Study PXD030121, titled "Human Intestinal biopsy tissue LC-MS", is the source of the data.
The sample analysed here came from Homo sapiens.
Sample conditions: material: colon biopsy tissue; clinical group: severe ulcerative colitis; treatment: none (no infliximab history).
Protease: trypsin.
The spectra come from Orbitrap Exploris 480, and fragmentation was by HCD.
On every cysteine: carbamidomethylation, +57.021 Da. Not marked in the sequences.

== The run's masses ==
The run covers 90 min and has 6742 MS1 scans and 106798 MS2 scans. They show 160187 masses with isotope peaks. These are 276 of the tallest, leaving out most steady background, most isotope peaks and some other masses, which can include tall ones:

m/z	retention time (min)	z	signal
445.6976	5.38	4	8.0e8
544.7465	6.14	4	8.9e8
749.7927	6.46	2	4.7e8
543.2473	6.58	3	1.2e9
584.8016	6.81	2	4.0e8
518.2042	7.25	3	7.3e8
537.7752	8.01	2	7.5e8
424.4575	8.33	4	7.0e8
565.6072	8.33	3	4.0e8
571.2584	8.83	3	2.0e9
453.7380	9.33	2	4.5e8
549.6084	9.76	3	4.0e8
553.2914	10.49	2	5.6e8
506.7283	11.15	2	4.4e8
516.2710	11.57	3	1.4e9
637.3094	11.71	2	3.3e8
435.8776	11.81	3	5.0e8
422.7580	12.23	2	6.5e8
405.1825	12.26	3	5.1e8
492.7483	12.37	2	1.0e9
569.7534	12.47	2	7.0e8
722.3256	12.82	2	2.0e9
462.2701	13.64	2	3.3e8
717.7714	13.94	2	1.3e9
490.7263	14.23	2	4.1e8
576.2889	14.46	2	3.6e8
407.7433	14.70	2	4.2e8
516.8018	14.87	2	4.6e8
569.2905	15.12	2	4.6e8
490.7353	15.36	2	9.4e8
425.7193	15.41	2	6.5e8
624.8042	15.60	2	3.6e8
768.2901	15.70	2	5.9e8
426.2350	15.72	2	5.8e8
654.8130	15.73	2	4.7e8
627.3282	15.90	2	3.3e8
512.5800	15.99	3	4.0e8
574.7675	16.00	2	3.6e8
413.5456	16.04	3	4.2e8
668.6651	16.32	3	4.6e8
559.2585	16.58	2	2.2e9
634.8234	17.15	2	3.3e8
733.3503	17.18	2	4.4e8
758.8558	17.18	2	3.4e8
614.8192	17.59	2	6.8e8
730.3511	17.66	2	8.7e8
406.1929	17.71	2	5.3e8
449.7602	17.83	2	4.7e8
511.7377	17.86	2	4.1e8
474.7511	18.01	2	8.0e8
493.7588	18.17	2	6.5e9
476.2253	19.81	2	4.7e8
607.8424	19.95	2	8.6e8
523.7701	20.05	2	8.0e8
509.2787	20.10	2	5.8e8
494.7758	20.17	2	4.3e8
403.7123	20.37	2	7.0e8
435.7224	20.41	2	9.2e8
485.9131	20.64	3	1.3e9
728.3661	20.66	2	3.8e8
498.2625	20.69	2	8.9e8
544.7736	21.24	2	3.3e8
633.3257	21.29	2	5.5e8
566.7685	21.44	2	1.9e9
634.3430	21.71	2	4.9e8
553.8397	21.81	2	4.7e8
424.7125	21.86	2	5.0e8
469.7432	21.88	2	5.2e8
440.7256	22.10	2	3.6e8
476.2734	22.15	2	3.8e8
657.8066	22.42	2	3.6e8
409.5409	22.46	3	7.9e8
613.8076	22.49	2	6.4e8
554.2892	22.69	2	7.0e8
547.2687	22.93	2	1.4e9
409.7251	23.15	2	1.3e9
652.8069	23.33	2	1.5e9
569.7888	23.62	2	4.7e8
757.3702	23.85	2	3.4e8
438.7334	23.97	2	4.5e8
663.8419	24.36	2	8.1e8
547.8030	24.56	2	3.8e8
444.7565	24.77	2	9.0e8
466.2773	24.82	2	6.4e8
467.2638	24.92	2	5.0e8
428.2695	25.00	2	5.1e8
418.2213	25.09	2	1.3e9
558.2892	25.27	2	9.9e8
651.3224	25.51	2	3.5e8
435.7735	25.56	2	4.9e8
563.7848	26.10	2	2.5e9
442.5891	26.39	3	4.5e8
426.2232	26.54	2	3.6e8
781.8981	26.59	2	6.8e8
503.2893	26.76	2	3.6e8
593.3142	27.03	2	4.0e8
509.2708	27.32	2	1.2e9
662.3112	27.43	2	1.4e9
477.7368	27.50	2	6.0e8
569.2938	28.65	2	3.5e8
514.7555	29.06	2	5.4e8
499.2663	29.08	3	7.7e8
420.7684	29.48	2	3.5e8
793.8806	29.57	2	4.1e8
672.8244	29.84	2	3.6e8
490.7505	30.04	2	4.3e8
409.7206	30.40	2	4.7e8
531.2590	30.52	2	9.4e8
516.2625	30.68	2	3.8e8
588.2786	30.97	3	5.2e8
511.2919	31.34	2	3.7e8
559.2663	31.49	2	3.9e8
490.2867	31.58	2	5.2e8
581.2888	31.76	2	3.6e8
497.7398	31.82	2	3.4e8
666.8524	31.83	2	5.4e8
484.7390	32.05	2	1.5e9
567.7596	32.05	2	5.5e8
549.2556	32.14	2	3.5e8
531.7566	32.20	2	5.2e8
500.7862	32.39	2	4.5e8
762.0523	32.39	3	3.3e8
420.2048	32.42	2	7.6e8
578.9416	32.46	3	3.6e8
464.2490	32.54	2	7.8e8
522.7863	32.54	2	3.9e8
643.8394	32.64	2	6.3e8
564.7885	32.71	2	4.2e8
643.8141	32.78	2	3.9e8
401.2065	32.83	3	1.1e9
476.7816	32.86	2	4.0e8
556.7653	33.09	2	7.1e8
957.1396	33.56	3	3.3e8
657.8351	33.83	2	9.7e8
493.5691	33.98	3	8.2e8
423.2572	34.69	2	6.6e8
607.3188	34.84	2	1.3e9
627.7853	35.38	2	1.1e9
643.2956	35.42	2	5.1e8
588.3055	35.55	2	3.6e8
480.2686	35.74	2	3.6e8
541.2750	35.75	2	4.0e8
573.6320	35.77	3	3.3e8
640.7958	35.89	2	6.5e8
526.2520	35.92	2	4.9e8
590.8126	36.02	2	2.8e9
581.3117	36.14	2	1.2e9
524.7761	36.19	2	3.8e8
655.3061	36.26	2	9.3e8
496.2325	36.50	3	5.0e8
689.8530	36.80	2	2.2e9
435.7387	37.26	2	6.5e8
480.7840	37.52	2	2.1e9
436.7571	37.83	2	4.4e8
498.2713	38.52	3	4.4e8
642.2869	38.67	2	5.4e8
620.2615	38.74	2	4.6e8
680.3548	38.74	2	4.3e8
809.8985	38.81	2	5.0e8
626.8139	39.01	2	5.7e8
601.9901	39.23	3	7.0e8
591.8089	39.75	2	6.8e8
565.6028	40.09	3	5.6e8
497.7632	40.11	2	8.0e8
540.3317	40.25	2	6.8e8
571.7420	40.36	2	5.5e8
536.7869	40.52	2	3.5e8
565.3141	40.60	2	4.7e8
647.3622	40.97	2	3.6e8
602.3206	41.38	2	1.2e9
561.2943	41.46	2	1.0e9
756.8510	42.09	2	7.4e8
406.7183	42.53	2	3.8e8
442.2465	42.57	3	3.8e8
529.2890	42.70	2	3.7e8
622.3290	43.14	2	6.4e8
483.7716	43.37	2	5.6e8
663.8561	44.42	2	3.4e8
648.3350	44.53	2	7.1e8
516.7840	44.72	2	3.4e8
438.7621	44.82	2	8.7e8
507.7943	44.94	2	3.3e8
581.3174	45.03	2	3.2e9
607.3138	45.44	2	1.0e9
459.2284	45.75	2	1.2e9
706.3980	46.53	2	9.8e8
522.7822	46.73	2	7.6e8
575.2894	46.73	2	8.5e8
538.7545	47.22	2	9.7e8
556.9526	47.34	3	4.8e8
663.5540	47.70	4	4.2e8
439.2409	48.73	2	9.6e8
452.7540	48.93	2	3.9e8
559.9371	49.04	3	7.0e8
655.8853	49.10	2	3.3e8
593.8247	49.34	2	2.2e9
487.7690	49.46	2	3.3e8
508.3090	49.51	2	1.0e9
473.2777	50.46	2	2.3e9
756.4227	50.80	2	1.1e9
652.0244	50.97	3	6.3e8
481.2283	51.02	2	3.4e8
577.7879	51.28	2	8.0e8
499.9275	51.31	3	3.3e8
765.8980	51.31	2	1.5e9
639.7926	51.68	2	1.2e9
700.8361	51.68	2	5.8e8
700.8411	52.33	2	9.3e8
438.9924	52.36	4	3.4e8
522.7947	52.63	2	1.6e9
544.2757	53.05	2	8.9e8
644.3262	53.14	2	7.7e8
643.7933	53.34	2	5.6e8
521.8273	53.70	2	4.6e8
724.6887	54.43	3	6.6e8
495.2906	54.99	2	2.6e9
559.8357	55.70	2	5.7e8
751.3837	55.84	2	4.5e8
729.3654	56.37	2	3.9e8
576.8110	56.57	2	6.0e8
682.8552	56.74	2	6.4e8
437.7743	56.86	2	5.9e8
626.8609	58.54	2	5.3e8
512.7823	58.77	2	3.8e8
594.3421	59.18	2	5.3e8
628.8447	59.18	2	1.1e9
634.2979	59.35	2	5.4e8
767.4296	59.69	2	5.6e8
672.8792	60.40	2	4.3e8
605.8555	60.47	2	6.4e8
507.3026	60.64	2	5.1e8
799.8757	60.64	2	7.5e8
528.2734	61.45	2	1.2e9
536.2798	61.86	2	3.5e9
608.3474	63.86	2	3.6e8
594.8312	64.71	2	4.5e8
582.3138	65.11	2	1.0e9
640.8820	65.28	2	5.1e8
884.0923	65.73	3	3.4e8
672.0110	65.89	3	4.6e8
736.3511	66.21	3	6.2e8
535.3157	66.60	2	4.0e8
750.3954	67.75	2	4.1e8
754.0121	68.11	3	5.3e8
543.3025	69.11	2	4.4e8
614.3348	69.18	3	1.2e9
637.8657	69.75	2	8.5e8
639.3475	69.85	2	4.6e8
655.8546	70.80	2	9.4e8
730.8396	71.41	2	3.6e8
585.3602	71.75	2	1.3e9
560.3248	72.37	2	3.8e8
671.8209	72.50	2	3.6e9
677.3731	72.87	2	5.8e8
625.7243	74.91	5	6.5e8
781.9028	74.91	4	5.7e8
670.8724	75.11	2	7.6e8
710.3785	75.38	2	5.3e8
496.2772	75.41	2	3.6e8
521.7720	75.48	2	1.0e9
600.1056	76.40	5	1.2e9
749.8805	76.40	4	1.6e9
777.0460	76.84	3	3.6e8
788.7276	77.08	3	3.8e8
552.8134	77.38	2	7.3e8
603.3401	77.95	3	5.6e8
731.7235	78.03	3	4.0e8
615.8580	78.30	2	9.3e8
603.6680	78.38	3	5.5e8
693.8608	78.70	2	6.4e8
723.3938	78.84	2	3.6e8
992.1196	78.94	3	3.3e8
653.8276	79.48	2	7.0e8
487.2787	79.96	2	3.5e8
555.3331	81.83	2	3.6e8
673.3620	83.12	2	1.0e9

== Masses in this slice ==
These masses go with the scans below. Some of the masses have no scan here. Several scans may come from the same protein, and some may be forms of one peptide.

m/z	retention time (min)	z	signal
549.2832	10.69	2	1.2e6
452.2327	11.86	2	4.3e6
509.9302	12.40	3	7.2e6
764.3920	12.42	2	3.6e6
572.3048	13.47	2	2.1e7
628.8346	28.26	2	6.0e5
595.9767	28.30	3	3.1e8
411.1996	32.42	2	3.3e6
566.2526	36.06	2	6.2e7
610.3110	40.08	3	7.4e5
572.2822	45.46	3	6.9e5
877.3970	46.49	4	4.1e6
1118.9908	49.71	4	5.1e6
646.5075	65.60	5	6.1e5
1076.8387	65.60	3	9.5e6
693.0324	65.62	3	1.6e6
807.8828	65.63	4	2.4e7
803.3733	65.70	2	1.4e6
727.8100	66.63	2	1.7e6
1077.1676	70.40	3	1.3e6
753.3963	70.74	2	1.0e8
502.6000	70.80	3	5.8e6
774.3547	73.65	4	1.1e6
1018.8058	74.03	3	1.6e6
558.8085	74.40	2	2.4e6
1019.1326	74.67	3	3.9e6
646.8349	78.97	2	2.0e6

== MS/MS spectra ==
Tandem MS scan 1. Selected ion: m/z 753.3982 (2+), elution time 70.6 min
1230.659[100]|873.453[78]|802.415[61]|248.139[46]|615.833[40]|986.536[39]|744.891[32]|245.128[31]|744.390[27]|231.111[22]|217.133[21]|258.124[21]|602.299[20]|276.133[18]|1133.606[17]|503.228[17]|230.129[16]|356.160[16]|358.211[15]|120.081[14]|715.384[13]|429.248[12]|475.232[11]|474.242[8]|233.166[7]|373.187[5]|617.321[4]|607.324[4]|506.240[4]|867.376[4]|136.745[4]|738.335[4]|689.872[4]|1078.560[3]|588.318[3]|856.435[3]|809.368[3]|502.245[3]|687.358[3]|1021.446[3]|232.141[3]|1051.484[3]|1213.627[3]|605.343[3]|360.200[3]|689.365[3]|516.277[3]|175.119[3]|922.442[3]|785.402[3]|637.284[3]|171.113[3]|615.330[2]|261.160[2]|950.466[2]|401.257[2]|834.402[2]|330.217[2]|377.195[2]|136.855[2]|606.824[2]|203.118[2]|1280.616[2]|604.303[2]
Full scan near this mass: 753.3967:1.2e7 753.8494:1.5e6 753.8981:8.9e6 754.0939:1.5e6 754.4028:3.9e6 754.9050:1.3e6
Candidates:
- QFPFLASIQNQGR - confident, 99%
Assignments: 120.081 -> immonium F, 175.119 -> y1, 217.133 -> int(FP-CO), 232.141 -> y2, 233.166 -> int(FL-CO), 245.128 -> int(FP), 248.139 -> a2, 258.124 -> b2-H2O, 261.160 -> int(FL), 276.133 -> b2, 356.160 -> b3-NH3, 358.211 -> int(PFL), 360.200 -> y3, 373.187 -> b3, 429.248 -> int(PFLA), 474.242 -> y4, 502.245 -> b4-H2O, 503.228 -> b4-NH3, 516.277 -> int(PFLAS), 602.299 -> y5, 606.824 -> y11-H2O(2+), 607.324 -> y11-NH3(2+), 615.330 -> b5-H2O, 615.833 -> y11(2+), 689.365 -> y12(2+), 689.872 -> y12(2+) isotope, 715.384 -> y6, 744.390 -> p-H2O(2+), 744.891 -> p-H2O(2+) isotope, 802.415 -> y7, 856.435 -> y8-NH3, 873.453 -> y8, 986.536 -> y9, 1133.606 -> y10, 1213.627 -> y11-NH3, 1230.659 -> y11

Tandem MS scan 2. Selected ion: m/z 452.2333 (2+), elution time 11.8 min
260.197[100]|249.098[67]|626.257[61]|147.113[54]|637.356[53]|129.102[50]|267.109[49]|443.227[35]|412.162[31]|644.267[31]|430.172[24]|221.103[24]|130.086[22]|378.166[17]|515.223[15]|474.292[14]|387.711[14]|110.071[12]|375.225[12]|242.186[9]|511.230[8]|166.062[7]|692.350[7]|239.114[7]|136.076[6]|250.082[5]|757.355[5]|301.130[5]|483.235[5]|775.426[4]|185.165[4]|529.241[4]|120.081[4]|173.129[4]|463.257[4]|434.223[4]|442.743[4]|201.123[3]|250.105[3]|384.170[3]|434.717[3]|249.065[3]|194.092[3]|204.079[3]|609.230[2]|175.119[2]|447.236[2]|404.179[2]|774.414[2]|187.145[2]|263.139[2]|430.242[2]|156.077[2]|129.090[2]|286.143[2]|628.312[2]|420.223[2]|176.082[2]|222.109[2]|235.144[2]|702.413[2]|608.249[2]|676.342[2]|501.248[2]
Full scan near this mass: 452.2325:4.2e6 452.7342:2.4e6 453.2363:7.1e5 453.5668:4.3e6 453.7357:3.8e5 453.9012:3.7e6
Candidates:
- EHYVDLK - confident, 99%
Assignments: 110.071 -> immonium H, 129.102 -> y1-H2O, 130.086 -> y1-NH3, 136.076 -> immonium Y, 147.113 -> y1, 235.144 -> int(YV-CO), 239.114 -> a2, 242.186 -> y2-H2O, 249.098 -> b2-H2O, 260.197 -> y2, 263.139 -> int(YV), 267.109 -> b2, 301.130 -> int(HY), 375.225 -> y3, 378.166 -> int(YVD), 387.711 -> y6(2+), 412.162 -> b3-H2O, 430.172 -> b3, 443.227 -> p-H2O(2+), 474.292 -> y4, 501.248 -> a4, 511.230 -> b4-H2O, 515.223 -> int(HYVD), 529.241 -> b4, 626.257 -> b5-H2O, 637.356 -> y5, 644.267 -> b5, 757.355 -> b6, 774.414 -> y6

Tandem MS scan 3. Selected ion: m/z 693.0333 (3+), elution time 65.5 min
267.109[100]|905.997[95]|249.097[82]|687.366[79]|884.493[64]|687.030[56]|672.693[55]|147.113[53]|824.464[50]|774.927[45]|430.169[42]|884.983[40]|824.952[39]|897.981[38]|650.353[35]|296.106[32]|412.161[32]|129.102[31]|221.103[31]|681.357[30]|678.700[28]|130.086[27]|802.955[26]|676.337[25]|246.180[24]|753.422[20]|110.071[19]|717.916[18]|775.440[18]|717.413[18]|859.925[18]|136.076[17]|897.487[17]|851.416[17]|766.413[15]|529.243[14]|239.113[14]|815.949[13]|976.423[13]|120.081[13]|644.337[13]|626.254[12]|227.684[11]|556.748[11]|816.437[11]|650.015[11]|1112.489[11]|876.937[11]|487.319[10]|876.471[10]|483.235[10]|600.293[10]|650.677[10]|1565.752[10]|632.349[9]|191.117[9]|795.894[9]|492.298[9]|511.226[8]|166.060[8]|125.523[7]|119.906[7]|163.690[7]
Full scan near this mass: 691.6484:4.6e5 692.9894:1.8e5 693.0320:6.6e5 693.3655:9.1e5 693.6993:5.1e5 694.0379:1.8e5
Against scan 2, this peptide measures about 1173.63 Da heavier. Recurring here: that scan's b2, b3, b4 and y1.
Candidates:
- EHYVDLK(+43.01)DRPFFAGLVK - probable, 85%
Assignments: 110.071 -> immonium H, 120.081 -> immonium F, 129.102 -> y1-H2O, 130.086 -> y1-NH3, 136.076 -> immonium Y, 147.113 -> y1, 239.113 -> a2, 246.180 -> y2, 249.097 -> b2-H2O, 267.109 -> b2, 412.161 -> b3-H2O, 430.169 -> b3, 487.319 -> y5, 511.226 -> b4-H2O, 529.243 -> b4, 600.293 -> b9(2+), 626.254 -> b5-H2O, 650.015 -> y16(3+), 687.030 -> p-H2O(3+), 687.366 -> p-NH3(3+), 717.413 -> y12(2+), 717.916 -> y12(2+) isotope, 766.413 -> y13-NH3(2+), 774.927 -> y13(2+), 795.894 -> b12(2+), 815.949 -> y14-NH3(2+), 824.464 -> y14(2+), 851.416 -> b14-NH3(2+), 859.925 -> b14(2+), 897.487 -> y15-NH3(2+), 905.997 -> y15(2+)

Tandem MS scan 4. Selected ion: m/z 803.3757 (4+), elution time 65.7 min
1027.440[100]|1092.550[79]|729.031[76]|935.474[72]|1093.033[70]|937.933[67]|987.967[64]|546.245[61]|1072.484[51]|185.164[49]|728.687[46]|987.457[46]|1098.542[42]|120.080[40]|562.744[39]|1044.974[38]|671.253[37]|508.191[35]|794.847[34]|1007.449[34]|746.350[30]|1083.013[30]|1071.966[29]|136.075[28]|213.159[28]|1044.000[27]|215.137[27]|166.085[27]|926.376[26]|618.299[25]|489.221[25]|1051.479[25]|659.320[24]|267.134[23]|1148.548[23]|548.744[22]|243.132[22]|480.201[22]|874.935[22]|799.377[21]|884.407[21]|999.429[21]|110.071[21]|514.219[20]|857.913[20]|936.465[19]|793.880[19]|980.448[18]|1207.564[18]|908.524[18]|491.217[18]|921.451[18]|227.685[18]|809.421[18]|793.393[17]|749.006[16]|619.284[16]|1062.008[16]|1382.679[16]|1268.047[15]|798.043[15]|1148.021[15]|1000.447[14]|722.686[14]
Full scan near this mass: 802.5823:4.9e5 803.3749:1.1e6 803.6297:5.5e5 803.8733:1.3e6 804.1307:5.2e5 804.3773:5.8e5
Candidates:
- RGGICNGD(-18.01)GGTPLVCEGLAHGVASFSLGPCGR - unlikely, 30%
Assignments: 110.071 -> immonium H, 120.080 -> immonium F, 489.221 -> y4, 514.219 -> b11(2+), 546.245 -> y5, 562.744 -> b12(2+), 619.284 -> b13(2+), 659.320 -> y6, 728.687 -> y21(3+), 746.350 -> y7, 793.393 -> y16(2+), 857.913 -> y17(2+), 926.376 -> b10, 937.933 -> y18(2+), 980.448 -> y9, 987.457 -> y19(2+), 987.967 -> y19(2+) isotope, 999.429 -> a11, 1027.440 -> b11, 1044.000 -> y20(2+), 1051.479 -> y10, 1071.966 -> b22-NH3(2+), 1092.550 -> y21(2+), 1207.564 -> y12, 1268.047 -> b26-NH3(2+)

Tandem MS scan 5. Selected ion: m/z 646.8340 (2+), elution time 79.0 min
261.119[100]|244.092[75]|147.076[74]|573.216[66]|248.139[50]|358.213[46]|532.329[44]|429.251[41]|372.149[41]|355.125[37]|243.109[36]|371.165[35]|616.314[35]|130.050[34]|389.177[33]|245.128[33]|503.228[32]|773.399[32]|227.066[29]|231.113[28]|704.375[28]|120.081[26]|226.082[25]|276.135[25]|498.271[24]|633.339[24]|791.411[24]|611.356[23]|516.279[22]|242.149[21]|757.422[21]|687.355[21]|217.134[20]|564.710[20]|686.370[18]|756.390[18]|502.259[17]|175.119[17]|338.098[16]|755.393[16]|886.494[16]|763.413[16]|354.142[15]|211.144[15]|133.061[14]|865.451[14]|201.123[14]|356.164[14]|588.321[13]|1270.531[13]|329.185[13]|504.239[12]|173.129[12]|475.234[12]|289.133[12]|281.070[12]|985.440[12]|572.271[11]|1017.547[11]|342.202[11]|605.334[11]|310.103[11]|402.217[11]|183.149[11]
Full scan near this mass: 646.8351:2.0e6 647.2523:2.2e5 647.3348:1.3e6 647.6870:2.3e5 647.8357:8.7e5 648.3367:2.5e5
Relative to scan 1, this peptide measures about 213.13 Da lighter. Shared peaks include scan 1's b2. Moved by the same mass: that scan's y3 to 147.076 (y1 here), y4 to 261.119 (y2 here), y5 to 389.177 (y3 here), y6 to 502.259 (y4 here), y11 to 1017.547 (y9 here).
Candidates:
- QFPFLASIQNQ - confident, 99%
Assignments: 120.081 -> immonium F, 130.050 -> y1-NH3, 147.076 -> y1, 173.129 -> int(SI-CO), 201.123 -> int(SI), 217.134 -> int(FP-CO), 242.149 -> int(IQ), 243.109 -> y2-H2O, 244.092 -> y2-NH3, 245.128 -> int(FP), 248.139 -> a2, 261.119 -> y2, 276.135 -> b2, 356.164 -> b3-NH3, 358.213 -> int(PFL), 371.165 -> y3-H2O, 372.149 -> y3-NH3, 389.177 -> y3, 429.251 -> int(PFLA), 502.259 -> y4, 503.228 -> b4-NH3, 516.279 -> int(PFLAS), 572.271 -> y5-NH3, 616.314 -> b5-NH3, 633.339 -> b5, 686.370 -> b6-H2O, 687.355 -> b6-NH3, 704.375 -> b6, 756.390 -> y7-NH3, 763.413 -> a7, 773.399 -> b7-H2O, 791.411 -> b7, 1017.547 -> y9

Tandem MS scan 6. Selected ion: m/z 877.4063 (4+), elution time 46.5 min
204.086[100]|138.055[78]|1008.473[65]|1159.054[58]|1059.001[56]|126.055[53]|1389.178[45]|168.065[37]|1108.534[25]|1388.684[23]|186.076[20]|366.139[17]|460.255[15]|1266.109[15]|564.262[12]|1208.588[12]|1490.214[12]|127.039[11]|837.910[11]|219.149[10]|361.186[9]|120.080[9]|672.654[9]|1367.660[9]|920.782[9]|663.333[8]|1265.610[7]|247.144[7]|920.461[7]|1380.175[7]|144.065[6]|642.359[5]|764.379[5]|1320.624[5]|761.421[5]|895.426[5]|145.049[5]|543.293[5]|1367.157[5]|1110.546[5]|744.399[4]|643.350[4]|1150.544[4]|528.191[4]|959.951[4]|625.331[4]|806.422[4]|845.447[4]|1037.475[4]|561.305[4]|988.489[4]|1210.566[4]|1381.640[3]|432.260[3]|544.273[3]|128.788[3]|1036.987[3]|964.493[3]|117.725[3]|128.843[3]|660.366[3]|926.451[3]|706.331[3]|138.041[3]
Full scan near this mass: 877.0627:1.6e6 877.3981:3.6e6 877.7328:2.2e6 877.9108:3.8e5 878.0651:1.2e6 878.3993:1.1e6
Candidates:
- FVNVTVTPEDQCRPNNVCTGVLTR with an N-glycan of composition HexNAc2Hex2 (+730.264 Da) (unlocalised) - probable, 90%
Assignments: 120.080 -> immonium F, 138.055 -> HexNAc fragment oxonium, 144.065 -> HexNAc fragment oxonium, 168.065 -> HexNAc-2H2O oxonium, 186.076 -> HexNAc-H2O oxonium, 204.086 -> HexNAc oxonium, 219.149 -> a2, 247.144 -> b2, 361.186 -> b3, 366.139 -> HexHexNAc oxonium, 432.260 -> a4, 460.255 -> b4, 528.191 -> Hex2HexNAc oxonium, 543.293 -> b5-H2O, 544.273 -> b5-NH3, 561.305 -> b5, 642.359 -> b6-H2O, 643.350 -> b6-NH3, 660.366 -> b6, 672.654 -> y17(3+), 706.331 -> y18(3+), 744.399 -> b7-NH3, 761.421 -> b7, 806.422 -> y7, 837.910 -> y14(2+), 895.426 -> y15(2+), 959.951 -> y16(2+), 1008.473 -> y17(2+), 1059.001 -> y18(2+), 1108.534 -> y19(2+), 1150.544 -> y20-NH3(2+), 1159.054 -> y20(2+), 1208.588 -> y21(2+), 1265.610 -> y22(2+), 1266.109 -> y22(2+) isotope, 1388.684 -> Y0(2+), 1389.178 -> Y0(2+) isotope, 1490.214 -> Y1(2+)

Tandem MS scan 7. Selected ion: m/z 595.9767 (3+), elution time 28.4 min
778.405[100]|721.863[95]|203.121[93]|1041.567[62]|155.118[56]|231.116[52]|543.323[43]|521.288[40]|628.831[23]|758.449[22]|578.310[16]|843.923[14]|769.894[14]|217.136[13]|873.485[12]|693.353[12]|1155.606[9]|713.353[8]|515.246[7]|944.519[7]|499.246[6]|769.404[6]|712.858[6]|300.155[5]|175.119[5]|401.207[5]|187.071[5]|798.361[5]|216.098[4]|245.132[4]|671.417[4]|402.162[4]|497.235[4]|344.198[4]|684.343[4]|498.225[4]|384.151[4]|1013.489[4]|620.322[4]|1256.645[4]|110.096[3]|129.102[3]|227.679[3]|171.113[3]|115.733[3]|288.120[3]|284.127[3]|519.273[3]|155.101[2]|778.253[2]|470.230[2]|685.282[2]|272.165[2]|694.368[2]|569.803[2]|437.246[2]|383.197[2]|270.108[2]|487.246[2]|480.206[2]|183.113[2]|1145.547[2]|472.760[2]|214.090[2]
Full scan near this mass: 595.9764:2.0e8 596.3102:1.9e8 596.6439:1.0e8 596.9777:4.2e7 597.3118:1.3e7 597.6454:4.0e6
Candidates:
- VMLGETNPADSKPGTIR - confident, 99%
Assignments: 171.113 -> int(LG), 175.119 -> y1, 187.071 -> int(GE), 203.121 -> a2, 216.098 -> int(TN), 217.136 -> int(ML-CO), 231.116 -> b2, 245.132 -> int(ML), 270.108 -> int(GET-H2O), 272.165 -> y5(2+), 288.120 -> int(GET), 300.155 -> int(LGE), 344.198 -> b3, 402.162 -> int(GETN), 437.246 -> y8(2+), 472.760 -> y9(2+), 499.246 -> int(PADSK), 519.273 -> y15(3+), 521.288 -> y10(2+), 543.323 -> y5, 578.310 -> y11(2+), 620.322 -> y12-NH3(2+), 628.831 -> y12(2+), 671.417 -> y6, 684.343 -> y13-H2O(2+), 693.353 -> y13(2+), 712.858 -> y14-H2O(2+), 713.353 -> y14-NH3(2+), 721.863 -> y14(2+), 758.449 -> y7, 769.404 -> y15-H2O(2+), 769.894 -> y15-NH3(2+), 778.405 -> y15(2+), 843.923 -> y16(2+), 873.485 -> y8, 944.519 -> y9, 1041.567 -> y10, 1155.606 -> y11, 1256.645 -> y12

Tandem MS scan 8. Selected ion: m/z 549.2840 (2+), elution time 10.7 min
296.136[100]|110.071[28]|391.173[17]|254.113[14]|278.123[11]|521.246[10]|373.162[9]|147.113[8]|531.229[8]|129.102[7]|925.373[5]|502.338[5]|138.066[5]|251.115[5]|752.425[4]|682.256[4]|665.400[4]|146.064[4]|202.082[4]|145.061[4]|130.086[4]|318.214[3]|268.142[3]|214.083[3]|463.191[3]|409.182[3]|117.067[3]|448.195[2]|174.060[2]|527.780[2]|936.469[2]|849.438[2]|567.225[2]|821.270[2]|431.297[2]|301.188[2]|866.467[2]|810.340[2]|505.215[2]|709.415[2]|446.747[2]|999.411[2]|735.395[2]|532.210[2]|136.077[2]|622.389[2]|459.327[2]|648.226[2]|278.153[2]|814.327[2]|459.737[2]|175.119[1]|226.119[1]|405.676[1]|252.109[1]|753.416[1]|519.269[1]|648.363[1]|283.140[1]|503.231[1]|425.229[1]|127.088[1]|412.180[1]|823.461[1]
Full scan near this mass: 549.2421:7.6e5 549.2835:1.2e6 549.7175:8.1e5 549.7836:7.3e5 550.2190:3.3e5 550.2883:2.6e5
Candidates:
- GSSNSYAIK(+43.01)K - probable, 90%
Assignments: 117.067 -> a2, 129.102 -> y1-H2O, 130.086 -> y1-NH3, 136.077 -> immonium Y, 145.061 -> b2, 147.113 -> y1, 214.083 -> b3-H2O, 301.188 -> y2-NH3, 318.214 -> y2, 425.229 -> y7-NH3(2+), 431.297 -> y3, 502.338 -> y4, 648.363 -> y5-NH3, 665.400 -> y5, 735.395 -> y6-NH3, 752.425 -> y6, 849.438 -> y7-NH3, 866.467 -> y7, 936.469 -> y8-NH3

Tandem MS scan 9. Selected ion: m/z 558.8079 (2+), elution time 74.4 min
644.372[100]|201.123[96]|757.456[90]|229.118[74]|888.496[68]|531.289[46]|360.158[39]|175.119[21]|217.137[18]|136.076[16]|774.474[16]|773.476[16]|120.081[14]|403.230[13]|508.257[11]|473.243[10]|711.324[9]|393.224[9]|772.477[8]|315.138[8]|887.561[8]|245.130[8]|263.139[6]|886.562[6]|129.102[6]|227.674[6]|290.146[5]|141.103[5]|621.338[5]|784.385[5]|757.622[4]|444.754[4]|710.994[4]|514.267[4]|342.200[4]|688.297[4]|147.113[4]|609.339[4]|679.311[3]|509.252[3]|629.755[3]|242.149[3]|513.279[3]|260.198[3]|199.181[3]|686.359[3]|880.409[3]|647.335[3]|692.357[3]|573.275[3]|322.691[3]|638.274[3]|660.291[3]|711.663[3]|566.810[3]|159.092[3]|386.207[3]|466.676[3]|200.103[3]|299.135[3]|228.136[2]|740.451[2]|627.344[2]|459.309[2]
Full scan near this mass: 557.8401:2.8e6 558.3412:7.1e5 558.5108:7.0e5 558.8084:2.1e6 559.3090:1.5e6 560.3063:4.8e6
Candidates:
- DLMLLQLDR - confident, 99%
Assignments: 175.119 -> y1, 201.123 -> a2, 217.137 -> int(LM-CO), 229.118 -> b2, 242.149 -> int(LQ), 245.130 -> int(LM), 290.146 -> y2, 322.691 -> y5(2+), 360.158 -> b3, 386.207 -> y3-NH3, 403.230 -> y3, 444.754 -> y7(2+), 473.243 -> b4, 513.279 -> y4-H2O, 514.267 -> y4-NH3, 531.289 -> y4, 627.344 -> y5-NH3, 644.372 -> y5, 757.456 -> y6, 888.496 -> y7

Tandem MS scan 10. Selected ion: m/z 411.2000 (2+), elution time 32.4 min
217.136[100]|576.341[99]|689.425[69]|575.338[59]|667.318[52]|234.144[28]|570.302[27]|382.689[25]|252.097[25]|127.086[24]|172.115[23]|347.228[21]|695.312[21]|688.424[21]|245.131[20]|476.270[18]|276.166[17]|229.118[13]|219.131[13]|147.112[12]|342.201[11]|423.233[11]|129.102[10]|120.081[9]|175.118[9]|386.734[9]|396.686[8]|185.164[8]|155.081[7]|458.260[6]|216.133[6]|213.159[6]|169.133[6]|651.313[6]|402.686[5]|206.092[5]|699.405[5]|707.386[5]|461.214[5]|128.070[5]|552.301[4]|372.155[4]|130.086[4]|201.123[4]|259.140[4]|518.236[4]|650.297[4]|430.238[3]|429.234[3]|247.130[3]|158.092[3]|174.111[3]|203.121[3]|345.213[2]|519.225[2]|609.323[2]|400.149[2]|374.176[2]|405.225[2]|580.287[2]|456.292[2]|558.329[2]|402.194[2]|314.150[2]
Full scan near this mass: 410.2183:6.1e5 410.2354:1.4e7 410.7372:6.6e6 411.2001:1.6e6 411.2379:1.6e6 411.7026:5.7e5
Candidates:
- GPD(-18.01)FFTR - probable, 90%
Assignments: 120.081 -> immonium F, 127.086 -> a2, 155.081 -> b2, 158.092 -> y1-NH3, 175.118 -> y1, 252.097 -> b3, 259.140 -> y2-NH3, 276.166 -> y2, 374.176 -> y6-NH3(2+), 382.689 -> y6(2+), 402.194 -> p-H2O(2+), 402.686 -> p-NH3(2+), 405.225 -> y3-H2O, 423.233 -> y3, 570.302 -> y4, 650.297 -> y5-NH3, 667.318 -> y5

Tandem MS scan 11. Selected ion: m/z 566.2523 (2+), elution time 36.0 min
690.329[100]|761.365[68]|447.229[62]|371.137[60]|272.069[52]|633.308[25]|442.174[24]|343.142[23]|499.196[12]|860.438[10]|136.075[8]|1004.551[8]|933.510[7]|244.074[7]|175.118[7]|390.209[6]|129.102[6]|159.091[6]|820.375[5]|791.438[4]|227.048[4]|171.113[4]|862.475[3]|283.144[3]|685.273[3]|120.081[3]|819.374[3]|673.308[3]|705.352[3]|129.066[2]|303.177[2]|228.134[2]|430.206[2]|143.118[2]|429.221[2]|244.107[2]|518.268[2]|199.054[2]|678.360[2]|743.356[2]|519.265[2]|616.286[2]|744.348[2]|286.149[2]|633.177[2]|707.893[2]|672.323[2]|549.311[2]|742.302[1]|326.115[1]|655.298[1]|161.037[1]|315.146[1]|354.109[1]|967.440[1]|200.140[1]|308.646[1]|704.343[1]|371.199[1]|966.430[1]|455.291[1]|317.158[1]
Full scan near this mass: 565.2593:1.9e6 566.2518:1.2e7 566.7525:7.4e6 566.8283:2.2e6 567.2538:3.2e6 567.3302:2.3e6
Candidates:
- CQ(-17.03)VAGWGSQR - probable, 90%
Assignments: 129.066 -> int(AG), 143.118 -> int(VA-CO), 159.091 -> immonium W, 171.113 -> int(VA), 175.118 -> y1, 228.134 -> int(VAG), 244.074 -> a2, 244.107 -> int(GW), 272.069 -> b2, 286.149 -> y2-NH3, 303.177 -> y2, 308.646 -> y5-NH3(2+), 315.146 -> int(AGW), 317.158 -> y5(2+), 343.142 -> a3, 354.109 -> b3-NH3, 371.137 -> b3, 390.209 -> y3, 429.221 -> y4-H2O, 430.206 -> y4-NH3, 442.174 -> b4, 447.229 -> y4, 499.196 -> b5, 616.286 -> y5-NH3, 633.308 -> y5, 672.323 -> y6-H2O, 673.308 -> y6-NH3, 685.273 -> b6, 690.329 -> y6, 742.302 -> b7, 743.356 -> y7-H2O, 761.365 -> y7, 860.438 -> y8

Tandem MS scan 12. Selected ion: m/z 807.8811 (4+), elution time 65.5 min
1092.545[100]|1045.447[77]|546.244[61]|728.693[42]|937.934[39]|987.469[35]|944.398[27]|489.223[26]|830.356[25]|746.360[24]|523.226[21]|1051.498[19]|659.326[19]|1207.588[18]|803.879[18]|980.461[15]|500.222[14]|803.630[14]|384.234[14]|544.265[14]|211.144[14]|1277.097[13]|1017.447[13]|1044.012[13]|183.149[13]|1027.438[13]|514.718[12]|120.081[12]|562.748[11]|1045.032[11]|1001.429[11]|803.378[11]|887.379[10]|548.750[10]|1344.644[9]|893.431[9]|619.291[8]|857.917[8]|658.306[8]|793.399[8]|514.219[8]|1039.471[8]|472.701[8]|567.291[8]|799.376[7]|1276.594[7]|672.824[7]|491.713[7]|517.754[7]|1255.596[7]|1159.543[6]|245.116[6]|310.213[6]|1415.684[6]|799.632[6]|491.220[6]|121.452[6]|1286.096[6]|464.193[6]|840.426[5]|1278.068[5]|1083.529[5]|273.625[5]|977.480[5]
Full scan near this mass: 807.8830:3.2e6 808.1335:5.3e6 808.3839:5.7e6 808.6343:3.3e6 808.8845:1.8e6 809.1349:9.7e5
Candidates:
- RGGICNGDGGTPLVCEGLAHGVASFSLGPCGR - confident, 99%
Assignments: 120.081 -> immonium F, 183.149 -> int(PL-CO), 211.144 -> int(PL), 245.116 -> y4(2+), 273.625 -> y5(2+), 310.213 -> int(PLV), 384.234 -> b4, 464.193 -> b10-NH3(2+), 472.701 -> b10(2+), 489.223 -> y4, 514.219 -> b11-H2O(2+), 514.718 -> b11-NH3(2+), 523.226 -> b11(2+), 544.265 -> b5, 546.244 -> y5, 562.748 -> b12-H2O(2+), 619.291 -> b13-H2O(2+), 658.306 -> b6, 659.326 -> y6, 672.824 -> y13(2+), 728.693 -> y21(3+), 746.360 -> y7, 793.399 -> y16(2+), 803.378 -> p-H2O(4+), 803.630 -> p-NH3(4+), 803.879 -> p-NH3(4+) isotope, 830.356 -> b8, 857.917 -> y17(2+), 887.379 -> b9, 893.431 -> y8, 937.934 -> y18(2+), 944.398 -> b10, 980.461 -> y9, 987.469 -> y19(2+), 1017.447 -> a11, 1027.438 -> b11-H2O, 1044.012 -> y20(2+), 1045.447 -> b11, 1051.498 -> y10, 1083.529 -> y21-H2O(2+), 1092.545 -> y21(2+), 1159.543 -> b24-H2O(2+), 1207.588 -> y12, 1276.594 -> b26-H2O(2+), 1277.097 -> b26-H2O(2+) isotope, 1286.096 -> y26(2+), 1344.644 -> y13, 1415.684 -> y14

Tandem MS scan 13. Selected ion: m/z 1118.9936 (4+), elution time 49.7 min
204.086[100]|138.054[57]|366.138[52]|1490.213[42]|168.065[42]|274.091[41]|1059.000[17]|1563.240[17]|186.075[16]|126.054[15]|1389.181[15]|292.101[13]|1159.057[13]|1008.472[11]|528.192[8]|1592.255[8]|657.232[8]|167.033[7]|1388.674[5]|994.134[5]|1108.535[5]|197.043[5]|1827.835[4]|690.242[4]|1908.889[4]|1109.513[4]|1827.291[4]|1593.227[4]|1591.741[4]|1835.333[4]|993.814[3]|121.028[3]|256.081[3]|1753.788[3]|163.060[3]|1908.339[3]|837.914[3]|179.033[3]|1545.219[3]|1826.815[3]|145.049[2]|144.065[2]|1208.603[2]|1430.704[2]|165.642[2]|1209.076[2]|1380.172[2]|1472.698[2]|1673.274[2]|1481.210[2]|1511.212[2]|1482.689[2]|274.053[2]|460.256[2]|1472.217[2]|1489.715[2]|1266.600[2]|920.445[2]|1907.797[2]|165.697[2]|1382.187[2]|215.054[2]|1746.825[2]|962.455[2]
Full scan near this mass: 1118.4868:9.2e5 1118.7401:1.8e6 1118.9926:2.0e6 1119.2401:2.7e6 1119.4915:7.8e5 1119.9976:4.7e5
Candidates: none found

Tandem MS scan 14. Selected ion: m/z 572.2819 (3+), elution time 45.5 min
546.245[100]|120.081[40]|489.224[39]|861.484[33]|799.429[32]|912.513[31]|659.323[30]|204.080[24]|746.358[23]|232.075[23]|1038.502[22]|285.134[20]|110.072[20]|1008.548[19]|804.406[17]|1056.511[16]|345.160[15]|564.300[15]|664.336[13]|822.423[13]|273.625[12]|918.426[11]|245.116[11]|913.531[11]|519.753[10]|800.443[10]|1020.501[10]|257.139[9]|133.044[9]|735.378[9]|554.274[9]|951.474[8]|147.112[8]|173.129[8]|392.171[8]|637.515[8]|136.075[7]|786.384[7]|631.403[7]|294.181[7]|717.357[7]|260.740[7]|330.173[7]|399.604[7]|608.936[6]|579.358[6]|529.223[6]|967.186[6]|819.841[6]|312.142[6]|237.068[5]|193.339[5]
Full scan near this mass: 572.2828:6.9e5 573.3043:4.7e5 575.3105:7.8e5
Relative to scan 12, this peptide measures about 1513.67 Da lighter. The peaks in common include that scan's y4, y4(2+), y5, y5(2+), y6 and y7.
Candidates:
- EGLAHGVASFSLGPCGR - confident, 99%
Assignments: 110.072 -> immonium H, 120.081 -> immonium F, 133.044 -> immonium C(cam), 245.116 -> y4(2+), 273.625 -> y5(2+), 330.173 -> y6(2+), 392.171 -> y3, 489.224 -> y4, 519.753 -> b11-H2O(2+), 529.223 -> y5-NH3, 546.245 -> y5, 659.323 -> y6, 664.336 -> b7, 717.357 -> b8-H2O, 735.378 -> b8, 746.358 -> y7, 804.406 -> b9-H2O, 822.423 -> b9, 951.474 -> b10-H2O, 1038.502 -> b11-H2O, 1056.511 -> b11

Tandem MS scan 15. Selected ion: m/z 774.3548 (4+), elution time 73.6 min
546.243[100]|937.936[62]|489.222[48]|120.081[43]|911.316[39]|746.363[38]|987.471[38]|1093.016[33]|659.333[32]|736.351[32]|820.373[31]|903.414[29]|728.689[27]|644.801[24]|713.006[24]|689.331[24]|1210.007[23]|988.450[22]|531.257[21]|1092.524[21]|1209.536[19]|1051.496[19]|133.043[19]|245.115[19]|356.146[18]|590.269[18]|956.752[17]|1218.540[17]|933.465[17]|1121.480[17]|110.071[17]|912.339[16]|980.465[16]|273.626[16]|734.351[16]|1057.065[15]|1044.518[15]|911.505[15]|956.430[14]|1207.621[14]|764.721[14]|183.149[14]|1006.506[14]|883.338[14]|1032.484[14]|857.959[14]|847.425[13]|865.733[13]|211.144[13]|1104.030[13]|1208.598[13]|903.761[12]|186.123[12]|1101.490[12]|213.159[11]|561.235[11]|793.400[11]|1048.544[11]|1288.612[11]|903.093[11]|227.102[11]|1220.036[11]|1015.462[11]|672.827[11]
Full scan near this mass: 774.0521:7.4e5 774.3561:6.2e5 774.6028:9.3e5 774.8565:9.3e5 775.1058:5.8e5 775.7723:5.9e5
Candidates:
- GGICNGDGGTPLVCEGLAHGVASFSLGPCGR plus a sodium ion in place of a proton (+21.982 Da), site not determined - possible, 40%
Assignments: 110.071 -> immonium H, 120.081 -> immonium F, 133.043 -> immonium C(cam), 183.149 -> int(PL-CO), 211.144 -> int(PL), 213.159 -> int(LV), 245.115 -> y4(2+), 273.626 -> y5(2+), 489.222 -> y4, 546.243 -> y5, 659.333 -> y6, 672.827 -> y13(2+), 728.689 -> y21(3+), 746.363 -> y7, 793.400 -> y16(2+), 883.338 -> a10, 903.093 -> y27(3+), 911.316 -> b10, 937.936 -> y18(2+), 956.430 -> y28(3+), 980.465 -> y9, 987.471 -> y19(2+), 1051.496 -> y10, 1092.524 -> y21(2+), 1101.490 -> b23(2+), 1121.480 -> b12, 1209.536 -> b25-H2O(2+), 1210.007 -> b25-NH3(2+), 1218.540 -> b25(2+)

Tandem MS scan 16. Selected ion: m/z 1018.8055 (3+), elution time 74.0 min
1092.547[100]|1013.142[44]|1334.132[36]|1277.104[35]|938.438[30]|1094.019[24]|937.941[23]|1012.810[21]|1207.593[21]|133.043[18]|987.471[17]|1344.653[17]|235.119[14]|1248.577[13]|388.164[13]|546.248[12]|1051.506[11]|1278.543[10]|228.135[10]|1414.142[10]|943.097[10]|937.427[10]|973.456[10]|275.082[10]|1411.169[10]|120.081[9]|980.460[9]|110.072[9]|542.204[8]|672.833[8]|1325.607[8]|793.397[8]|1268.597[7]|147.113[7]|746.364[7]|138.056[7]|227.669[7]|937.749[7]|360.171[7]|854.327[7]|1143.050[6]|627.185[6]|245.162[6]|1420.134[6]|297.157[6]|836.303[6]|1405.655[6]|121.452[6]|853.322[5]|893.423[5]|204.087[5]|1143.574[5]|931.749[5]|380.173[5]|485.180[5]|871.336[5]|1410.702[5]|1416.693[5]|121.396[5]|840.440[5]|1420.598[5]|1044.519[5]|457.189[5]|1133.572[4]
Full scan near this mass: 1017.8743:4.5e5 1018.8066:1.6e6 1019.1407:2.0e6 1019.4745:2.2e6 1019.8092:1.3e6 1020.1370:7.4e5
Compared with scan 12, this peptide measures about 174.10 Da lighter. The peaks in common include scan 12's y10, y12, y13, y13(2+), y16(2+), y18(2+), y19(2+) and y21(2+). Moved by the same mass: scan 12's b11 to 871.336 (b10 here).
Candidates:
- GGICNGD(-18.01)GGTPLVCEGLAHGVASFSLGPCGR - possible, 60%
- GGICNGDGGT(-18.01)PLVCEGLAHGVASFSLGPCGR - unlikely, 30%
The fragments leave the site open.
Assignments for the leading candidate: 110.072 -> immonium H, 120.081 -> immonium F, 133.043 -> immonium C(cam), 228.135 -> b3, 275.082 -> int(CN), 360.171 -> a4, 388.164 -> b4, 485.180 -> b5-NH3, 542.204 -> b6-NH3, 546.248 -> y5, 672.833 -> y13(2+), 746.364 -> y7, 793.397 -> y16(2+), 853.322 -> b10-H2O, 854.327 -> b10-NH3, 871.336 -> b10, 893.423 -> y8, 937.941 -> y18(2+), 938.438 -> y18(2+) isotope, 943.097 -> y28(3+), 980.460 -> y9, 987.471 -> y19(2+), 1012.810 -> p-H2O(3+), 1013.142 -> p-NH3(3+), 1051.506 -> y10, 1092.547 -> y21(2+), 1143.050 -> y22(2+), 1207.593 -> y12, 1248.577 -> y25(2+), 1268.597 -> y26-NH3(2+), 1277.104 -> y26(2+), 1325.607 -> y27-NH3(2+), 1334.132 -> y27(2+), 1344.653 -> y13, 1414.142 -> y28(2+)

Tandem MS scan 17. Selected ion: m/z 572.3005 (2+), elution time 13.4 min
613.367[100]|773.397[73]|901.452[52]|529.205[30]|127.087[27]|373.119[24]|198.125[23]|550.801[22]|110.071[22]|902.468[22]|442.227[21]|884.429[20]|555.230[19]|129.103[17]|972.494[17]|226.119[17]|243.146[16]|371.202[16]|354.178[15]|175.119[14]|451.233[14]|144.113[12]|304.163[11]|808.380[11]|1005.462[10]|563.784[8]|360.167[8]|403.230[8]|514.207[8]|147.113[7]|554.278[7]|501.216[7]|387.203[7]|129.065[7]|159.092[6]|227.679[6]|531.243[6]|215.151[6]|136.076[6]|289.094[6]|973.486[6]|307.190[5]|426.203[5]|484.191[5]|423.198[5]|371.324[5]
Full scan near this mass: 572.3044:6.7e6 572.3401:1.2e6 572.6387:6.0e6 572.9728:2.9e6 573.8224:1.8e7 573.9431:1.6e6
Candidates:
- K(+43.01)AQCPIVER - likely, 75%
- (+43.01)-KAQCPIVER - unlikely, 15%
The fragments leave the site open.
Assignments for the leading candidate: 144.113 -> a1, 175.119 -> y1, 215.151 -> a2, 226.119 -> b2-NH3, 243.146 -> b2, 289.094 -> int(QC), 304.163 -> y2, 307.190 -> y5(2+), 354.178 -> b3-NH3, 371.202 -> b3, 387.203 -> y6(2+), 403.230 -> y3, 442.227 -> y7-H2O(2+), 451.233 -> y7(2+), 514.207 -> b4-NH3, 531.243 -> b4, 563.784 -> p-NH3(2+), 613.367 -> y5, 773.397 -> y6, 884.429 -> y7-NH3, 901.452 -> y7, 972.494 -> y8

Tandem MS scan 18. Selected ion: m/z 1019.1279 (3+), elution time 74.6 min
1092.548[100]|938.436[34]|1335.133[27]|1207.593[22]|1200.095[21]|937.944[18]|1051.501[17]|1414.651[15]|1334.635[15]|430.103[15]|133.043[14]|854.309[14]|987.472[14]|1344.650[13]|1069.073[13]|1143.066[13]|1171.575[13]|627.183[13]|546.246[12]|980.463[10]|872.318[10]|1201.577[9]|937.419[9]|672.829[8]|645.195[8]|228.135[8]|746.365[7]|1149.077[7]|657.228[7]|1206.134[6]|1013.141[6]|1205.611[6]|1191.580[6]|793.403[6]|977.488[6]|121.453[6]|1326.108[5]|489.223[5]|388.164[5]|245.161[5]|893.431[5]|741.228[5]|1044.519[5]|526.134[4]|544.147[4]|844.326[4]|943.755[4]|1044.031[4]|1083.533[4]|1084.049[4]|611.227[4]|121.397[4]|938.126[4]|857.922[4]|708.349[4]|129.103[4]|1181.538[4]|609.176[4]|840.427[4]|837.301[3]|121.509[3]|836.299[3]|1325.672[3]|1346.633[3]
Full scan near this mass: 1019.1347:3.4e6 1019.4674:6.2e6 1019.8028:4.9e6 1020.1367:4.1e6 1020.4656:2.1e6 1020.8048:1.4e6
Compared with scan 12, the neutral mass is about 173.13 Da lighter. Recurring here: that scan's y12, y13, y13(2+), y16(2+), y17(2+), y18(2+), y19(2+) and y21(2+). Shifted by that mass: scan 12's b8 to 657.228 (b7 here), b11 to 872.318 (b10 here).
Candidates:
- GGICN(-17.03)GDGGTPLVCEGLAHGVASFSLGPCGR - likely, 70%
Assignments: 133.043 -> immonium C(cam), 228.135 -> b3, 388.164 -> b4, 430.103 -> int(CN(-17.03)GD), 489.223 -> y4, 546.246 -> y5, 657.228 -> b7, 672.829 -> y13(2+), 708.349 -> y14(2+), 746.365 -> y7, 793.403 -> y16(2+), 844.326 -> a10, 854.309 -> b10-H2O, 857.922 -> y17(2+), 872.318 -> b10, 893.431 -> y8, 937.944 -> y18(2+), 980.463 -> y9, 987.472 -> y19(2+), 1013.141 -> p-H2O(3+), 1051.501 -> y10, 1083.533 -> y21-H2O(2+), 1092.548 -> y21(2+), 1143.066 -> y22(2+), 1171.575 -> y23(2+), 1181.538 -> b13, 1191.580 -> y24-NH3(2+), 1200.095 -> y24(2+), 1207.593 -> y12, 1326.108 -> y27-NH3(2+), 1344.650 -> y13, 1414.651 -> y28(2+)

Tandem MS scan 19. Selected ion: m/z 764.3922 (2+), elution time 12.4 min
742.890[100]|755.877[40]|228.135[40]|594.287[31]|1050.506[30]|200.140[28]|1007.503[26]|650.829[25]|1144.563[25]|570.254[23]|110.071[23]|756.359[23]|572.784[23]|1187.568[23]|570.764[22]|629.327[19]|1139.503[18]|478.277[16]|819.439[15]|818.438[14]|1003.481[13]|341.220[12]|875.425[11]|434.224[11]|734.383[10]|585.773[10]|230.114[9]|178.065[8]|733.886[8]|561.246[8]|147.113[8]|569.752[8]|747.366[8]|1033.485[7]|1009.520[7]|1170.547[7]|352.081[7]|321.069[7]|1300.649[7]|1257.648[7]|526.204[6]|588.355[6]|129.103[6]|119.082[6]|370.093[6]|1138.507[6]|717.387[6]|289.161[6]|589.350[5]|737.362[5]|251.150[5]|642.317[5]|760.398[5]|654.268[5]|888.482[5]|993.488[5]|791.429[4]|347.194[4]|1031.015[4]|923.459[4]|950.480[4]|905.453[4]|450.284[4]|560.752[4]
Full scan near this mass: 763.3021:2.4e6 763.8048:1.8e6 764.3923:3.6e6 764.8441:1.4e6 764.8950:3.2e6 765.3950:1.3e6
Candidates:
- NIIHGSDSVK(+43.01)SAEK - probable, 90%
Assignments: 110.071 -> immonium H, 129.103 -> y1-H2O, 147.113 -> y1, 200.140 -> a2, 228.135 -> b2, 251.150 -> int(IH), 341.220 -> b3, 347.194 -> y3, 434.224 -> y4, 450.284 -> a4, 478.277 -> b4, 585.773 -> y11-NH3(2+), 594.287 -> y11(2+), 642.317 -> y12-NH3(2+), 650.829 -> y12(2+), 737.362 -> b7, 755.877 -> p-NH3(2+), 791.429 -> y7, 905.453 -> b9-H2O, 923.459 -> b9, 993.488 -> y9, 1033.485 -> y10-NH3, 1050.506 -> y10, 1170.547 -> y11-NH3, 1187.568 -> y11, 1300.649 -> y12

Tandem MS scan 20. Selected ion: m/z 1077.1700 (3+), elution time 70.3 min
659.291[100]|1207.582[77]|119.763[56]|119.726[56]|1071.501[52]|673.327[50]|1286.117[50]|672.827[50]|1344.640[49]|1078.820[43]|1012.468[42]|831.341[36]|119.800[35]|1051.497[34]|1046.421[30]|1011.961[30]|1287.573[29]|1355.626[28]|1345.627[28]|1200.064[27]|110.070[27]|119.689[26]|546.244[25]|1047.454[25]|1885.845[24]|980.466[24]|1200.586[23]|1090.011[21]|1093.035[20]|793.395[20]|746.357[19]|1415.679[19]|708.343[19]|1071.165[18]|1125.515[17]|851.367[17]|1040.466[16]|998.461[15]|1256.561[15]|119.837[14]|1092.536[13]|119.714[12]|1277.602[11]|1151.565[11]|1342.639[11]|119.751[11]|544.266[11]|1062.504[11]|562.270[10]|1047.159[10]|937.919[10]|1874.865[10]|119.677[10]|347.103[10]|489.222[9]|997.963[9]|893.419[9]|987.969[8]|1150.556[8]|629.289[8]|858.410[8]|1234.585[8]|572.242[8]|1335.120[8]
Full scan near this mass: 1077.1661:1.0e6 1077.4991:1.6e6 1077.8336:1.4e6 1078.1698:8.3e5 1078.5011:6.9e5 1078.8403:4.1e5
Against scan 12, this peptide measures about 0.99 Da heavier. Shared peaks include scan 12's y12, y13, y13(2+), y14, y16(2+), y18(2+), y21(2+) and y26(2+). Shifted by that mass: scan 12's b6 to 659.291, b8 to 831.341, b11 to 1046.421.
Candidates:
- RGGICN(+0.98)GDGGTPLVCEGLAHGVASFSLGPCGR - confident, 99%
Assignments: 110.070 -> immonium H, 347.103 -> int(CEG), 489.222 -> y4, 544.266 -> b5, 546.244 -> y5, 572.242 -> b12(2+), 659.291 -> b6, 672.827 -> y13(2+), 673.327 -> y13(2+) isotope, 708.343 -> y14(2+), 746.357 -> y7, 793.395 -> y16(2+), 831.341 -> b8, 851.367 -> b17(2+), 893.419 -> y8, 937.919 -> y18(2+), 980.466 -> y9, 1011.961 -> b20(2+), 1012.468 -> b20(2+) isotope, 1040.466 -> b21(2+), 1046.421 -> b11, 1051.497 -> y10, 1071.165 -> p-H2O(3+), 1071.501 -> p-NH3(3+), 1090.011 -> b22(2+), 1092.536 -> y21(2+), 1093.035 -> y21(2+) isotope, 1125.515 -> b23(2+), 1150.556 -> y11, 1151.565 -> y11 isotope, 1200.064 -> y24(2+), 1207.582 -> y12, 1256.561 -> b13, 1286.117 -> y26(2+), 1335.120 -> y27-NH3(2+), 1342.639 -> b27(2+), 1344.640 -> y13, 1355.626 -> b14, 1415.679 -> y14, 1874.865 -> y18, 1885.845 -> b19

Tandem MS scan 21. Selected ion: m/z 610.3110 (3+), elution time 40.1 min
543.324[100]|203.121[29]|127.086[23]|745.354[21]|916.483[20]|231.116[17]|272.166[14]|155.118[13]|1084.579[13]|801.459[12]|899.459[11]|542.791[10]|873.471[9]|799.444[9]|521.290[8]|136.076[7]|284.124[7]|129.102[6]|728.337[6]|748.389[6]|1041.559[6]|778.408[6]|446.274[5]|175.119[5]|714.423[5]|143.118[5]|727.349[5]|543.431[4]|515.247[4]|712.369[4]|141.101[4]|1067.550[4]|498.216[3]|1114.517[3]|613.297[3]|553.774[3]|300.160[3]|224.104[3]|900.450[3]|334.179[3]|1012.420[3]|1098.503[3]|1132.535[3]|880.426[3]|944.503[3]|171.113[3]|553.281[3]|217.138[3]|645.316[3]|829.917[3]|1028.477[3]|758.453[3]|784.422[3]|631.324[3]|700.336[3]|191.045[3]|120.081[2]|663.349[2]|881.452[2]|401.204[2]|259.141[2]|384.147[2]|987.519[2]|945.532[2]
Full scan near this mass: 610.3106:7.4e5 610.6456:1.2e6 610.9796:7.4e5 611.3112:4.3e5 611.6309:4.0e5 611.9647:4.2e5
Relative to scan 7, the neutral mass is about 43.00 Da heavier. Recurring here: that scan's b2, y1, y5 and y5(2+). Shifted by that mass: scan 7's y6 to 714.423, y7 to 801.459, y8 to 916.483, y9 to 987.519, y10 to 1084.579.
Candidates:
- VMLGETNPADSK(+43.01)PGTIR - probable, 90%
Assignments: 143.118 -> int(LG-CO), 171.113 -> int(LG), 175.119 -> y1, 203.121 -> a2, 231.116 -> b2, 259.141 -> int(SK(+43.01)), 272.166 -> y5(2+), 284.124 -> int(PAD), 401.204 -> int(LGET), 446.274 -> y4, 542.791 -> y10(2+), 543.324 -> y5, 613.297 -> b6-H2O, 714.423 -> y6, 727.349 -> b7-H2O, 728.337 -> b7-NH3, 745.354 -> b7, 784.422 -> y7-NH3, 801.459 -> y7, 899.459 -> y8-NH3, 916.483 -> y8, 987.519 -> y9, 1028.477 -> b10, 1067.550 -> y10-NH3, 1084.579 -> y10

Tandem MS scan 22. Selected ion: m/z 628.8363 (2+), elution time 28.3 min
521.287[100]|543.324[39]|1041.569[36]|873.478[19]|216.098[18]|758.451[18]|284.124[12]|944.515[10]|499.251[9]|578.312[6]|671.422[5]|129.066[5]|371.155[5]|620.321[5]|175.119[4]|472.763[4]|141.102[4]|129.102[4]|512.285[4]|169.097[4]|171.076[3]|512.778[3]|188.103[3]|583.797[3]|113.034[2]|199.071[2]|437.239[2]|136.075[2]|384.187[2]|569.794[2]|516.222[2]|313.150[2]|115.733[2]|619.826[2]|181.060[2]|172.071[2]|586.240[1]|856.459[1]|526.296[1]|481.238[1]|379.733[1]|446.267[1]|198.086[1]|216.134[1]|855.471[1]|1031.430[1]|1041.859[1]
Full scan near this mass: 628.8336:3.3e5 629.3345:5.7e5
Relative to scan 7, this peptide measures about 529.25 Da lighter. Shared peaks include that scan's y7, y8, y8(2+), y9, y9(2+), y10, y10(2+) and y11(2+).
Candidates:
- TNPADSKPGTIR - confident, 99%
Assignments: 141.102 -> int(PA-CO), 169.097 -> int(PA), 175.119 -> y1, 188.103 -> a2, 198.086 -> b2-H2O, 199.071 -> b2-NH3, 216.098 -> b2, 216.134 -> int(SK), 284.124 -> int(PAD), 313.150 -> b3, 371.155 -> int(PADS), 379.733 -> y7(2+), 384.187 -> b4, 437.239 -> y8(2+), 446.267 -> y4, 472.763 -> y9(2+), 499.251 -> int(PADSK), 512.285 -> y10-H2O(2+), 512.778 -> y10-NH3(2+), 521.287 -> y10(2+), 526.296 -> y5-NH3, 543.324 -> y5, 569.794 -> y11-NH3(2+), 578.312 -> y11(2+), 586.240 -> b6, 619.826 -> p-H2O(2+), 620.321 -> p-NH3(2+), 671.422 -> y6, 758.451 -> y7, 855.471 -> y8-H2O, 856.459 -> y8-NH3, 873.478 -> y8, 944.515 -> y9, 1041.569 -> y10

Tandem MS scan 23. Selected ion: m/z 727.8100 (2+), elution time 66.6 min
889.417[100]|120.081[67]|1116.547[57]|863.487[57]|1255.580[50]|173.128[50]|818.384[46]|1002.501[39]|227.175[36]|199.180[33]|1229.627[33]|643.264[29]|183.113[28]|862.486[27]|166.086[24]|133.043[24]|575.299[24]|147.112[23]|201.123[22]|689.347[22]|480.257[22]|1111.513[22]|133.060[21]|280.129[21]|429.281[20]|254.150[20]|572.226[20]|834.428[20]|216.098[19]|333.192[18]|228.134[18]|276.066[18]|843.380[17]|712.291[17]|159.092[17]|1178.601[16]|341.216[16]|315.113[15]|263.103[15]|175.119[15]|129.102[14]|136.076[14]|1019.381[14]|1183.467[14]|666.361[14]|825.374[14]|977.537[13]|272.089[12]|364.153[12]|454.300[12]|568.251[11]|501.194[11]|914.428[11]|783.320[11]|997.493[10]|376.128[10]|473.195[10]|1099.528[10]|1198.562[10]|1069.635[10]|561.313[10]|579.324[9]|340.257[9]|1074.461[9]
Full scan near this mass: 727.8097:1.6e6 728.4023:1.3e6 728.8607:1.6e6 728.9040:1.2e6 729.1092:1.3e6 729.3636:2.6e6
Candidates:
- LSAPGCWAACTNF - confident, 99%
Assignments: 120.081 -> immonium F, 133.043 -> immonium C(cam), 159.092 -> immonium W, 166.086 -> y1, 173.128 -> a2, 183.113 -> b2-H2O, 201.123 -> b2, 254.150 -> b3-H2O, 263.103 -> y2-NH3, 280.129 -> y2, 315.113 -> int(PGC), 364.153 -> y3-NH3, 376.128 -> int(CTN), 501.194 -> int(PGCW), 568.251 -> b6-H2O, 572.226 -> int(PGCWA), 643.264 -> int(PGCWAA), 825.374 -> b8-H2O, 843.380 -> b8, 914.428 -> b9, 1074.461 -> b10, 1183.467 -> y10

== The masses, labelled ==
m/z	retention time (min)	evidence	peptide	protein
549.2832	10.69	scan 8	GSSNSYAIK(+43.01)K	RPS5
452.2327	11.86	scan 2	EHYVDLK	a variant or close relative of NME2
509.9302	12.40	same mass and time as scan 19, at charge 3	NIIHGSDSVK(+43.01)SAEK	NME2 (or a close relative)
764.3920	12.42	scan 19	NIIHGSDSVK(+43.01)SAEK	NME2 (or a close relative)
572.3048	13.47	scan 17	K(+43.01)AQCPIVER (site uncertain)	RPS5
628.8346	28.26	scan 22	TNPADSKPGTIR	NME2 (or a close relative)
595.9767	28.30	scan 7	VMLGETNPADSKPGTIR	NME2 (or a close relative)
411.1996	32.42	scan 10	GPD(-18.01)FFTR	AZU1
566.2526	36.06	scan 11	CQ(-17.03)VAGWGSQR	AZU1
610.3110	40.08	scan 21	VMLGETNPADSK(+43.01)PGTIR	NME2 (or a close relative)
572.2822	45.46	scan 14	EGLAHGVASFSLGPCGR	AZU1
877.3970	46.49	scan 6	FVNVTVTPEDQCRPNNVCTGVLTR plus an N-glycan of composition HexNAc2Hex2 (+730.264 Da), site not determined	AZU1
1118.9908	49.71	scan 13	unassigned	-
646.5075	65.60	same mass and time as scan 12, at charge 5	RGGICNGDGGTPLVCEGLAHGVASFSLGPCGR	AZU1
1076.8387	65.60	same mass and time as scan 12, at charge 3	RGGICNGDGGTPLVCEGLAHGVASFSLGPCGR	AZU1
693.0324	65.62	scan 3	EHYVDLK(+43.01)DRPFFAGLVK	a variant or close relative of NME2
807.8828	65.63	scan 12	RGGICNGDGGTPLVCEGLAHGVASFSLGPCGR	AZU1
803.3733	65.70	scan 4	RGGICNGD(-18.01)GGTPLVCEGLAHGVASFSLGPCGR (only a guess)	AZU1, if the peptide is right
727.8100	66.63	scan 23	LSAPGCWAACTNF	PLP2
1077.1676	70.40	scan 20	RGGICN(+0.98)GDGGTPLVCEGLAHGVASFSLGPCGR	AZU1
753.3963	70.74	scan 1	QFPFLASIQNQGR	AZU1
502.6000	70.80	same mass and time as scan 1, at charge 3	QFPFLASIQNQGR	AZU1
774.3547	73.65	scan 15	GGICNGDGGTPLVCEGLAHGVASFSLGPCGR + a sodium ion in place of a proton (+21.982 Da) (site open) (only a guess)	AZU1, if the peptide is right
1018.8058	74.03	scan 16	GGICNGD(-18.01)GGTPLVCEGLAHGVASFSLGPCGR (site uncertain)	AZU1
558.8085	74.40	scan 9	DLMLLQLDR	AZU1
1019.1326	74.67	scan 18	GGICN(-17.03)GDGGTPLVCEGLAHGVASFSLGPCGR (uncertain)	AZU1, if the peptide is right
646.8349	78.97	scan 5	QFPFLASIQNQ	AZU1

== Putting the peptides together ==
- Scans 1, 5, 6, 9, 10, 11, 12, 14, 16 and 20: 9 peptides of Azurocidin (AZU1, P20160). These scans cover residues 37-49, 115-123, 149-158 and 169-231 of its 251 residues. Scans 4, 15 and 18 may belong here too.
- Scans 2, 3, 7, 19, 21 and 22: 5 peptides of Nucleoside diphosphate kinase B (NME2, P22392) or of its close relatives.
- Scans 8 and 17: 2 peptides of Small ribosomal subunit protein uS7 (RPS5, P46782). These scans cover residues 63-71 and 183-192 of its 204 residues.